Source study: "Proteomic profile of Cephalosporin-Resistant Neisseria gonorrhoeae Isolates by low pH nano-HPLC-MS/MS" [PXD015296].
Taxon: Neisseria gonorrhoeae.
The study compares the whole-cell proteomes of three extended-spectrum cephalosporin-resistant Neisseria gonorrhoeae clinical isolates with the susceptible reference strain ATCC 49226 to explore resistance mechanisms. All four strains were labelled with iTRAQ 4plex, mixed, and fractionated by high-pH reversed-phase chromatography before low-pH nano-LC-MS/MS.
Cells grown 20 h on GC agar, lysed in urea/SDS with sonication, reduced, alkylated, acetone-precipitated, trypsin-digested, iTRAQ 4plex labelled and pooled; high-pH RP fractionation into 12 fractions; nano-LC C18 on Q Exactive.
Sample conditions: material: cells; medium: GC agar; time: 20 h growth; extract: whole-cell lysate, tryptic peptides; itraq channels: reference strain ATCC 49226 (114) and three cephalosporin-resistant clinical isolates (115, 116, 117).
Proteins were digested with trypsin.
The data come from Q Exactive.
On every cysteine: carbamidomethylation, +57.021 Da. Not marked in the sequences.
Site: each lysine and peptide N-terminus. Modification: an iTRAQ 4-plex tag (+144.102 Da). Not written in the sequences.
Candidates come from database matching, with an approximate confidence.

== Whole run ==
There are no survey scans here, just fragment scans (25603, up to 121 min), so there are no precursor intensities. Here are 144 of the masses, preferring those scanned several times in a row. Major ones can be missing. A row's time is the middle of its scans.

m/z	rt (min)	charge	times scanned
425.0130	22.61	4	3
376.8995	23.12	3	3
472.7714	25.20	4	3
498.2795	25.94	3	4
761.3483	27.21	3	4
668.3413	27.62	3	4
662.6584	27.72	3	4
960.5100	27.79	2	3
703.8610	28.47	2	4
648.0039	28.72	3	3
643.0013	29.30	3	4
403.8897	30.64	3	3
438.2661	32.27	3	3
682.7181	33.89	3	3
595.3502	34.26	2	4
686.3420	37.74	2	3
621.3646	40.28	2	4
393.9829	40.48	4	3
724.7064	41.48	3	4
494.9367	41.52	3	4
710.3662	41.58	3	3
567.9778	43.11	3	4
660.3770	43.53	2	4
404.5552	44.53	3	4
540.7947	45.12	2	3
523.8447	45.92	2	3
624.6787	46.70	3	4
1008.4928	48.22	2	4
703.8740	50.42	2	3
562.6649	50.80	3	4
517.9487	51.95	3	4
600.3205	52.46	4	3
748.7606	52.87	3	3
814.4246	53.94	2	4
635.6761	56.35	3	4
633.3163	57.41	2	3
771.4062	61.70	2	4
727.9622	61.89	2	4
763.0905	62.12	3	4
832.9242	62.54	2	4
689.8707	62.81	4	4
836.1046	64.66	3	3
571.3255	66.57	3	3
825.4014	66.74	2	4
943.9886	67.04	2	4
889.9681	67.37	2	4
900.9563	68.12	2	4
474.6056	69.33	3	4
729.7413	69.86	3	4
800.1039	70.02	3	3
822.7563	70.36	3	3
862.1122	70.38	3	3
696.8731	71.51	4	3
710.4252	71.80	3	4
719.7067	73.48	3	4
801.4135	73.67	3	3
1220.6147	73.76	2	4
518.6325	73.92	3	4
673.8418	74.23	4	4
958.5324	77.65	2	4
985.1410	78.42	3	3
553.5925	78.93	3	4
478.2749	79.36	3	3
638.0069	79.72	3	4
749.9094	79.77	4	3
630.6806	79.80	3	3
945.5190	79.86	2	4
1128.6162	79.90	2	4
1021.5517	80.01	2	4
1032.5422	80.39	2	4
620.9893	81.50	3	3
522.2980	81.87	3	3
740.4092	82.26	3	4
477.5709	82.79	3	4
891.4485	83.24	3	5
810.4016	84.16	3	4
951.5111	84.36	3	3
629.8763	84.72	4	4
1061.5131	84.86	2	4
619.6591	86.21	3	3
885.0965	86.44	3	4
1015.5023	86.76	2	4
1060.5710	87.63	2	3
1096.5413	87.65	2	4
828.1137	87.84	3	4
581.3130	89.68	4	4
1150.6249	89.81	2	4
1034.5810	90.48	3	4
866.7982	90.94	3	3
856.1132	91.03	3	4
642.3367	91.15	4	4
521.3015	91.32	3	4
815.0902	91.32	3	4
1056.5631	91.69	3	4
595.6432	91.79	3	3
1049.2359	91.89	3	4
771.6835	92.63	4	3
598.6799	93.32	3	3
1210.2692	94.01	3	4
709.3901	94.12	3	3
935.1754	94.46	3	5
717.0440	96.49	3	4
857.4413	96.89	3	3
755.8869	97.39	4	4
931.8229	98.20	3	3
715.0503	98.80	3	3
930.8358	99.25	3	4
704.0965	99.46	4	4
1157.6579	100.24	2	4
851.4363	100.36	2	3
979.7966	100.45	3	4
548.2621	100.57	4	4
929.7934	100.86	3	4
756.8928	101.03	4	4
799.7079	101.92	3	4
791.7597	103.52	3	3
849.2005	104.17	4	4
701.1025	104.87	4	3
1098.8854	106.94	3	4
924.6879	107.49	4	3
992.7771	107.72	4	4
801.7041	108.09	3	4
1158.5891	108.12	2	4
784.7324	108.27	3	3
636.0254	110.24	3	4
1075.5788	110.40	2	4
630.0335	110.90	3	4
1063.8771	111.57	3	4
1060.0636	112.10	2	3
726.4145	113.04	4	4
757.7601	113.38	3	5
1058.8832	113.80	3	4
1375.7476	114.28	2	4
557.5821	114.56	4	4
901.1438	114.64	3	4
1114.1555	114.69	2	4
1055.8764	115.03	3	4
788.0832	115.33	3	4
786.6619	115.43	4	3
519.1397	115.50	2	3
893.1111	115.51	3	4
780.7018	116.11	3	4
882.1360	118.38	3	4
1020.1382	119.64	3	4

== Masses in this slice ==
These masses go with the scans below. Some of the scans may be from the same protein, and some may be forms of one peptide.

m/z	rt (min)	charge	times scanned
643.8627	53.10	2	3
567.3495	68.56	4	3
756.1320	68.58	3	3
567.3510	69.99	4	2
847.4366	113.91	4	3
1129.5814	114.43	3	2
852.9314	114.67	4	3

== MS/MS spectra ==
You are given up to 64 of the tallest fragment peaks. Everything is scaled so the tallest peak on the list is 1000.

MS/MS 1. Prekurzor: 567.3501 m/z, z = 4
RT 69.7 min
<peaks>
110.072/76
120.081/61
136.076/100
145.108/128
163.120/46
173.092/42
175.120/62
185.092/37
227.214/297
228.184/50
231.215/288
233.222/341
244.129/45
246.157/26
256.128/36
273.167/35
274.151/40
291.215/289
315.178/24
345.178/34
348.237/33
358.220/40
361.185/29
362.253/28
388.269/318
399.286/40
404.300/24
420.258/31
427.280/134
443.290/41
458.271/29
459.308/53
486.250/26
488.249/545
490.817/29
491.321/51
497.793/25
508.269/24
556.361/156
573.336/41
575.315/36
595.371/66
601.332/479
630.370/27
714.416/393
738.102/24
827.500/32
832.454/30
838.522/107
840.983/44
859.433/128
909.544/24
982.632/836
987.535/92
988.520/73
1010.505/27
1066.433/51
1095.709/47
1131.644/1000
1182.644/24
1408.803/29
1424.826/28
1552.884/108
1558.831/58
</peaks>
Putative peptide: EVDIIITTAAIPGKPAPK [99%]
Identified fragments:
145.108  whole tag
173.092  internal TA
244.129  internal TAA
246.157  a1
274.151  b1
291.215  y1
345.178  internal TTAA
388.269  y2
427.280  internal PGK
443.290  y6(2+)
459.308  y3
488.249  b3
556.361  y4
573.336  a4
595.371  internal PGKPA
601.332  b4
714.416  b5
827.500  b6
982.632  y7
1095.709  y8

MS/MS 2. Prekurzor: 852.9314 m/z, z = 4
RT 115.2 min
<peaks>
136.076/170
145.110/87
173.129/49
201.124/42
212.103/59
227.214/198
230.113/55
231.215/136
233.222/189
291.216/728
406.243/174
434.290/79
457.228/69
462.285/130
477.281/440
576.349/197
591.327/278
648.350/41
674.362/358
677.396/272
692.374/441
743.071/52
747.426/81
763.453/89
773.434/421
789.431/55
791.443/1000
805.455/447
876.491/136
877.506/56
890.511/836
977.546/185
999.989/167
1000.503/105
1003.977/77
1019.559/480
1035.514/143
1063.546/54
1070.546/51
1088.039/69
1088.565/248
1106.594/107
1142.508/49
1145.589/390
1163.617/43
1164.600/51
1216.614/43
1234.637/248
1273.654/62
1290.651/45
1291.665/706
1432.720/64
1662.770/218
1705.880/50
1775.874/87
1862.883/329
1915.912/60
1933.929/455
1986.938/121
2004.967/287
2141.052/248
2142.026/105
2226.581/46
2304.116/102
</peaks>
Putative peptide: LGFETVVESGAGLAASLDDAAYQTAGATVADK with a sodium ion in place of a proton (+21.982 Da); the site is not settled [90%]
Identified fragments:
136.076  imm. Y
145.110  whole tag
173.129  internal TV-CO
201.124  internal TV
212.103  internal QT-H2O
230.113  internal QT
291.216  y1
406.243  y2
434.290  a3
462.285  b3
477.281  y3
576.349  y4
591.327  b4
674.362  b5-H2O
677.396  y5
692.374  b5
763.453  a6
773.434  b6-H2O
791.443  b6
805.455  y7
876.491  y8
890.511  b7
977.546  y9
1019.559  b8
1088.039  y21(2+)
1106.594  b9
1145.589  b10-H2O
1163.617  b10
1234.637  b11
1273.654  b12-H2O
1291.665  b12
1662.770  y15
1775.874  y16
1862.883  y17
1915.912  y18-H2O
1933.929  y18
1986.938  y19-H2O
2004.967  y19
2141.052  b21
2304.116  b22

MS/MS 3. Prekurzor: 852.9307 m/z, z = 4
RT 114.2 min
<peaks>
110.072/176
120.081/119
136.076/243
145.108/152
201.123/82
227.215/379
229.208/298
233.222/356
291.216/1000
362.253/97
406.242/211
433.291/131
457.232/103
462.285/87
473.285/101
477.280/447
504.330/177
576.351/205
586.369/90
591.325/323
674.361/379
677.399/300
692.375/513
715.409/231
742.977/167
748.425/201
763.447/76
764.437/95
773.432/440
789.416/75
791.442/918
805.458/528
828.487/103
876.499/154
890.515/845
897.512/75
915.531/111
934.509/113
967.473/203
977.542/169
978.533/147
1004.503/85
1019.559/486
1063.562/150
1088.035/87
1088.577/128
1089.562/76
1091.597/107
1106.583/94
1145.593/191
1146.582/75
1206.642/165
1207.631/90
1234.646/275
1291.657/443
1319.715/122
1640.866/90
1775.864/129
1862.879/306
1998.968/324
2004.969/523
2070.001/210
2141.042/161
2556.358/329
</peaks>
The same precursor as scan 2. The peaks in common include that scan's y5, y7, y8, y9, y16, y17, y19 and y21(2+).
Putative peptide: LGFETVVESGAGLAASLDDAAYQTAGATVADK + a sodium ion in place of a proton (+21.982 Da) (site open) [90%]
Identified fragments:
120.081  imm. F
136.076  imm. Y
145.108  whole tag
201.123  internal TV
291.216  y1
406.242  y2
462.285  b3
477.280  y3
576.351  y4
591.325  b4
674.361  b5-H2O
677.399  y5
692.375  b5
748.425  y6
763.447  a6
773.432  b6-H2O
791.442  b6
805.458  y7
876.499  y8
890.515  b7
967.473  y18(2+)
977.542  y9
1019.559  b8
1088.035  y21(2+)
1088.577  b9-H2O
1106.583  b9
1145.593  b10-H2O
1234.646  b11
1291.657  b12
1775.864  y16
1862.879  y17
1998.968  b19
2004.969  y19
2070.001  b20
2141.042  b21

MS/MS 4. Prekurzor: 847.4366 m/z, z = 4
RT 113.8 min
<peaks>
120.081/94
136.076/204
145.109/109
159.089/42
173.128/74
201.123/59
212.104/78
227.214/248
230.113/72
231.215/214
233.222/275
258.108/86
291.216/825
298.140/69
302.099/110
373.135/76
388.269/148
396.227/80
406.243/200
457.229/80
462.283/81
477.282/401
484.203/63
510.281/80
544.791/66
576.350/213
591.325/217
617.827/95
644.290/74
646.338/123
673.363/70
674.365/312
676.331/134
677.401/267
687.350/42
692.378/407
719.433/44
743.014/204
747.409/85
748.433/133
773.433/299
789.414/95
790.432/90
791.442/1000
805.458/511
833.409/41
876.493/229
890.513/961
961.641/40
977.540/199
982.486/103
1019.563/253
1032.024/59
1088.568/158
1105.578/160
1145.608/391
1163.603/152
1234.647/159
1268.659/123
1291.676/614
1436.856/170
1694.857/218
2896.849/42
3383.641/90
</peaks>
Relative to scan 3, the neutral mass is about 21.98 Da lighter. Shared peaks include scan 3's y2, y3, y4, y5, y6, y7, y8 and y9.
Putative peptide: LGFETVVESGAGLAASLDDAAYQTAGATVADK [99%]
Identified fragments:
120.081  imm. F
136.076  imm. Y
145.109  whole tag
173.128  internal TV-CO
201.123  internal TV
212.104  internal QT-H2O
230.113  internal QT
258.108  internal DAA
291.216  y1
302.099  internal DDA
373.135  internal DDAA
406.243  y2
462.283  b3
477.282  y3
544.791  y10-NH3(2+)
576.350  y4
591.325  b4
674.365  b5-H2O
677.401  y5
692.378  b5
748.433  y6
773.433  b6-H2O
791.442  b6
805.458  y7
876.493  y8
890.513  b7
977.540  y9
1019.563  b8
1088.568  b9-H2O
1145.608  b10-H2O
1163.603  b10
1234.647  b11
1268.659  y11
1291.676  b12

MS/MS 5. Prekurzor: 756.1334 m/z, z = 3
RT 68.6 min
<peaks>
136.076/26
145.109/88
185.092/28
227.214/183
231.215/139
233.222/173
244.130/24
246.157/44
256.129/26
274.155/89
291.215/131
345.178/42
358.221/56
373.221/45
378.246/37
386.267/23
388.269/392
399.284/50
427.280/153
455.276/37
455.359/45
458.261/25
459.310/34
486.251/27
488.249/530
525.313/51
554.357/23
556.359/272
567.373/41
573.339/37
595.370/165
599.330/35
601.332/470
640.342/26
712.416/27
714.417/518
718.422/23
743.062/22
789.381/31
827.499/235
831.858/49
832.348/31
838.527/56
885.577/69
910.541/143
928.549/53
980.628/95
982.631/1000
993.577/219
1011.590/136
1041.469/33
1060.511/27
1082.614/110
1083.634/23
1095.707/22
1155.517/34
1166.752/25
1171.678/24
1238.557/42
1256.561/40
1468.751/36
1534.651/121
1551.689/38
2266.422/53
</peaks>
Same neutral mass as scan 1, at another charge. The peaks in common include scan 1's b5, b6, y1, y2, y3, y4, y7 and y8.
Putative peptide: EVDIIITTAAIPGKPAPK [99%]
Identified fragments:
145.109  whole tag
244.130  internal TAA
246.157  a1
274.155  b1
291.215  y1
345.178  internal TTAA
373.221  b2
388.269  y2
427.280  internal PGK
459.310  y3
488.249  b3
556.359  y4
573.339  a4
595.370  internal PGKPA
601.332  b4
714.417  b5
827.499  b6
885.577  y6
910.541  b7-H2O
928.549  b7
982.631  y7
1011.590  b8-H2O
1082.614  b9-H2O
1095.707  y8
1166.752  y9
1171.678  b10

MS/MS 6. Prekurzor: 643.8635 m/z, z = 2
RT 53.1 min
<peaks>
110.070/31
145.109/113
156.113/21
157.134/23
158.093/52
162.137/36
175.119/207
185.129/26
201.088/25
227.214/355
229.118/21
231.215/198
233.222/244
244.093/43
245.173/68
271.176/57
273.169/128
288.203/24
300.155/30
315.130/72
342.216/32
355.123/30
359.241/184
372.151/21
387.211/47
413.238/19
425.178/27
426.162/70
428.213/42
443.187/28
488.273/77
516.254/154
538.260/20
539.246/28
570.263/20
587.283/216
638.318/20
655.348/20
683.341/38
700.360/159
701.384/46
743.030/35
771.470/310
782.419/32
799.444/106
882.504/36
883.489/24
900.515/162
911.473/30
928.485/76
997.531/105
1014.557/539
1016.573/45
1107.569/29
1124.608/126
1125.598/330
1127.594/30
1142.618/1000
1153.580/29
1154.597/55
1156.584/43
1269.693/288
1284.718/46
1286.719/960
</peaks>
Putative peptide: QNEALVEALR [99%]
Identified fragments:
145.109  whole tag
158.093  y1-NH3
175.119  y1
245.173  a1
271.176  y2-NH3
273.169  b1
288.203  y2
300.155  internal VEA
315.130  internal NEA
342.216  y3-NH3
359.241  y3
387.211  b2
413.238  internal EALV
428.213  internal NEAL
516.254  b3
570.263  b4-NH3
771.470  y7
782.419  b6-NH3
799.444  b6
882.504  y8-H2O
883.489  y8-NH3
900.515  y8
928.485  b7
997.531  y9-NH3
1014.557  y9
1286.719  prec

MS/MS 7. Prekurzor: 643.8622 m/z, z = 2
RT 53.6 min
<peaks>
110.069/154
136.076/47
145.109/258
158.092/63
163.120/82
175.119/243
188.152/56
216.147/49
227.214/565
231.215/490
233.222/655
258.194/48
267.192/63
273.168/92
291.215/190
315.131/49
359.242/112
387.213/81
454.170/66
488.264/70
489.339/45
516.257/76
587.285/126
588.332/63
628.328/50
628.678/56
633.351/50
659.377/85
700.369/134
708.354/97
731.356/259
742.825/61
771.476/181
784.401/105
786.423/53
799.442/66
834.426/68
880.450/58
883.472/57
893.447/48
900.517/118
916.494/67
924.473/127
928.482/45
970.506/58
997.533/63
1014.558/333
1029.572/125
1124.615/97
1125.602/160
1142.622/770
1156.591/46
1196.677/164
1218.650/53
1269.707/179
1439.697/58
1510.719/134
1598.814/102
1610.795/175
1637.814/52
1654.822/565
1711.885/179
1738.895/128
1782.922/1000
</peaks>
Same precursor as scan 6. Recurring here: scan 6's b3, b6, b7, y1, y3, y7, y8 and y9.
Putative peptide: QNEALVEALR [99%]
Identified fragments:
145.109  whole tag
158.092  y1-NH3
175.119  y1
273.168  b1
359.242  y3
387.213  b2
488.264  a3
516.257  b3
587.285  b4
700.369  b5
771.476  y7
799.442  b6
883.472  y8-NH3
900.517  y8
928.482  b7
997.533  y9-NH3
1014.558  y9

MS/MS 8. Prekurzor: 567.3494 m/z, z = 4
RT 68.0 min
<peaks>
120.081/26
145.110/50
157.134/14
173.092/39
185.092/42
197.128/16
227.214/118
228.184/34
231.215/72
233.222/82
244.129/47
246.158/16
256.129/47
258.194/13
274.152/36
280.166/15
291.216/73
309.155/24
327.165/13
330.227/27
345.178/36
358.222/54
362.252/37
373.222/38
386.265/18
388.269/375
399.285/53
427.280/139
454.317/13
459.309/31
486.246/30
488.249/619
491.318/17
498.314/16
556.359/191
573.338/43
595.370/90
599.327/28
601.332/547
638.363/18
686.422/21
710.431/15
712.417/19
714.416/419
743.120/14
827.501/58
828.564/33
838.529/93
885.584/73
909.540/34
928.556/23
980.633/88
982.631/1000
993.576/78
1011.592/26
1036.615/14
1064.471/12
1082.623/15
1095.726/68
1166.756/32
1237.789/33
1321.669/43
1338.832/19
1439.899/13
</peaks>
The same precursor as scan 1, but 2 min earlier. The peaks in common include that scan's b5, b6, y1, y2, y3, y4, y7 and y8.
Putative peptide: EVDIIITTAAIPGKPAPK [99%]
Identified fragments:
145.110  whole tag
173.092  internal TA
244.129  internal TAA
246.158  a1
274.152  b1
291.216  y1
330.227  internal GK
345.178  internal TTAA
373.222  b2
388.269  y2
427.280  internal PGK
459.309  y3
488.249  b3
498.314  internal GKPA
556.359  y4
573.338  a4
595.370  internal PGKPA
601.332  b4
686.422  a5
714.416  b5
827.501  b6
828.564  y5
885.584  y6
928.556  b7
982.631  y7
1011.592  b8-H2O
1082.623  b9-H2O
1095.726  y8
1166.756  y9
1237.789  y10
1338.832  y11
1439.899  y12

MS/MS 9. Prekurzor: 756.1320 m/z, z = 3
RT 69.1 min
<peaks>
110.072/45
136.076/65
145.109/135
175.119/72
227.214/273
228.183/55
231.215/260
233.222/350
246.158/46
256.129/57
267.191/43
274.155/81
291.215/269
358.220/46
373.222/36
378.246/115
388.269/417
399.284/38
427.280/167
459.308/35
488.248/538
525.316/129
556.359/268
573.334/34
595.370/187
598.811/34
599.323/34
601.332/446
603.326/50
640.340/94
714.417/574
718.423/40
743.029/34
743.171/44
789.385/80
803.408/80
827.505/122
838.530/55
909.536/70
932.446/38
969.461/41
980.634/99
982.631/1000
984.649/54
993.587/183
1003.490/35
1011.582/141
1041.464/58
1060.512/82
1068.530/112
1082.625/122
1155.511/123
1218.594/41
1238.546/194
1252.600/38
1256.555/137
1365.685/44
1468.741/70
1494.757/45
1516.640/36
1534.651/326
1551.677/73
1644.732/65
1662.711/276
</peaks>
Same neutral mass as scan 1, at another charge. Recurring here: that scan's b4, b5, b6, y1, y2, y3, y4 and y7.
Putative peptide: EVDIIITTAAIPGKPAPK [99%]
Identified fragments:
145.109  whole tag
246.158  a1
274.155  b1
291.215  y1
373.222  b2
388.269  y2
427.280  internal PGK
459.308  y3
488.248  b3
556.359  y4
573.334  a4
595.370  internal PGKPA
601.332  b4
714.417  b5
827.505  b6
982.631  y7
1011.582  b8-H2O
1082.625  b9-H2O

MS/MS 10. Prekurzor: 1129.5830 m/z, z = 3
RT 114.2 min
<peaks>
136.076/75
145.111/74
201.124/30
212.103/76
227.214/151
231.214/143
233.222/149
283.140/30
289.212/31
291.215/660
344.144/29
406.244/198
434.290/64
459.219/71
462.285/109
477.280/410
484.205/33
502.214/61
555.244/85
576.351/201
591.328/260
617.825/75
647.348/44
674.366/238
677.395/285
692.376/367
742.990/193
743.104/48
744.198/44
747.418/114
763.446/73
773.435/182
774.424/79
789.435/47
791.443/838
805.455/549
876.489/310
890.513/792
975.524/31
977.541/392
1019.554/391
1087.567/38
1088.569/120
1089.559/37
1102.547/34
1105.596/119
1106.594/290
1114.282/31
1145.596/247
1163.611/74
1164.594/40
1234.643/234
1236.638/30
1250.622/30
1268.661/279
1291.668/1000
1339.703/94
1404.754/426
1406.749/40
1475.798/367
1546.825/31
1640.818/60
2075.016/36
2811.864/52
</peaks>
The same neutral mass as scan 4, at another charge and at about the same time. The peaks in common include that scan's y2, y3, y4, y5, y7, y8, y9 and y11.
Putative peptide: LGFETVVESGAGLAASLDDAAYQTAGATVADK [99%]
Identified fragments:
136.076  imm. Y
145.111  whole tag
201.124  internal TV
291.215  y1
344.144  internal LDD
406.244  y2
434.290  a3
462.285  b3
477.280  y3
576.351  y4
591.328  b4
674.366  b5-H2O
677.395  y5
692.376  b5
763.446  a6
773.435  b6-H2O
791.443  b6
805.455  y7
876.489  y8
890.513  b7
977.541  y9
1019.554  b8
1088.569  b9-H2O
1105.596  y10
1106.594  b9
1145.596  b10-H2O
1163.611  b10
1234.643  b11
1268.661  y11
1291.668  b12
1339.703  y12
1404.754  b13
1475.798  b14
1546.825  b15

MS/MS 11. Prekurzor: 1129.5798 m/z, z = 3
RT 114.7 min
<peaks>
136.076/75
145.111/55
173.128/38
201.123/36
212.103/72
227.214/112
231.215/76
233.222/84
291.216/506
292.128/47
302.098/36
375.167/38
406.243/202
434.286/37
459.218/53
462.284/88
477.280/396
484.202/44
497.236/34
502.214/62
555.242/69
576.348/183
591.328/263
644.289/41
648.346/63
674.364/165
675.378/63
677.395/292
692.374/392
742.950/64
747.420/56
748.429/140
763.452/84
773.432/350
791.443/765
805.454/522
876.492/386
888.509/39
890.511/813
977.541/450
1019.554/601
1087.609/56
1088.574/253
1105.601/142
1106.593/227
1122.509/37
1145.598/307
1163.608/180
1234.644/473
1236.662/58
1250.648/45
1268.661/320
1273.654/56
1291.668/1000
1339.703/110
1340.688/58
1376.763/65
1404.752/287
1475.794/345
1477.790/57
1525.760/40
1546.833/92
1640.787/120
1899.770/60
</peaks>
The same neutral mass as scan 4, in a different charge state. The peaks in common include that scan's y3, y4, y5, y6, y7, y8, y9 and y11.
Putative peptide: LGFETVVESGAGLAASLDDAAYQTAGATVADK [99%]
Identified fragments:
136.076  imm. Y
145.111  whole tag
173.128  internal TV-CO
201.123  internal TV
291.216  y1
292.128  internal YQ
302.098  internal DDA
406.243  y2
434.286  a3
462.284  b3
477.280  y3
576.348  y4
591.328  b4
674.364  b5-H2O
677.395  y5
692.374  b5
748.429  y6
763.452  a6
773.432  b6-H2O
791.443  b6
805.454  y7
876.492  y8
890.511  b7
977.541  y9
1019.554  b8
1088.574  b9-H2O
1105.601  y10
1106.593  b9
1145.598  b10-H2O
1163.608  b10
1234.644  b11
1250.648  y11-H2O
1268.661  y11
1273.654  b12-H2O
1291.668  b12
1339.703  y12
1376.763  a13
1404.752  b13
1475.794  b14
1525.760  y14
1546.833  b15
1640.787  y15

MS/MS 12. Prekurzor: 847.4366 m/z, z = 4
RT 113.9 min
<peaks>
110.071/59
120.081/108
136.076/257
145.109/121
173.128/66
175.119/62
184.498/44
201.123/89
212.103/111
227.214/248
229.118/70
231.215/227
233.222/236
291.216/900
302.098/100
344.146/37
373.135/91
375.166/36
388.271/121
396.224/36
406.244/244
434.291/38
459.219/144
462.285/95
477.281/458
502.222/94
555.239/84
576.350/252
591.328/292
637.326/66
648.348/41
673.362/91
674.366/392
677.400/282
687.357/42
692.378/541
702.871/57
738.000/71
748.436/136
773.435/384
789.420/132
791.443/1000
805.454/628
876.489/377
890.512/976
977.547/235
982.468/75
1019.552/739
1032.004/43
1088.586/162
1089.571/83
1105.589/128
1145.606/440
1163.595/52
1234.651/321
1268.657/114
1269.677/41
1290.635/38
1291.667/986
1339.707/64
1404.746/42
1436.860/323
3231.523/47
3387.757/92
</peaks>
Same precursor as scan 4 and at about the same time. Shared peaks include that scan's y3, y4, y5, y6, y7, y8, y9 and y11.
Putative peptide: LGFETVVESGAGLAASLDDAAYQTAGATVADK [99%]
Identified fragments:
120.081  imm. F
136.076  imm. Y
145.109  whole tag
173.128  internal TV-CO
201.123  internal TV
229.118  internal VE
291.216  y1
302.098  internal DDA
344.146  internal LDD
373.135  internal DDAA
406.244  y2
434.291  a3
462.285  b3
477.281  y3
576.350  y4
591.328  b4
674.366  b5-H2O
677.400  y5
692.378  b5
748.436  y6
773.435  b6-H2O
791.443  b6
805.454  y7
876.489  y8
890.512  b7
977.547  y9
1019.552  b8
1088.586  b9-H2O
1105.589  y10
1145.606  b10-H2O
1163.595  b10
1234.651  b11
1268.657  y11
1291.667  b12
1339.707  y12
1404.746  b13

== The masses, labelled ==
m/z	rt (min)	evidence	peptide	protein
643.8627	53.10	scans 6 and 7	QNEALVEALR	pntA
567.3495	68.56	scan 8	EVDIIITTAAIPGKPAPK	pntA
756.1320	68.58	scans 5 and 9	EVDIIITTAAIPGKPAPK	pntA
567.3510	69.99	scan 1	EVDIIITTAAIPGKPAPK	pntA
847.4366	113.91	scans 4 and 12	LGFETVVESGAGLAASLDDAAYQTAGATVADK	pntA
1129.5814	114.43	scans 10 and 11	LGFETVVESGAGLAASLDDAAYQTAGATVADK	pntA
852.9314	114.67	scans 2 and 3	LGFETVVESGAGLAASLDDAAYQTAGATVADK + a sodium ion in place of a proton (+21.982 Da) (site open)	pntA

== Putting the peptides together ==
- Scans 1, 2, 3, 4, 5, 6, 7, 8, 9, 10, 11 and 12: 3 peptides of NAD(P) transhydrogenase subunit alpha (pntA, A0AB74ECT2). These scans cover residues 29-60, 97-106 and 249-266 of its 512 residues.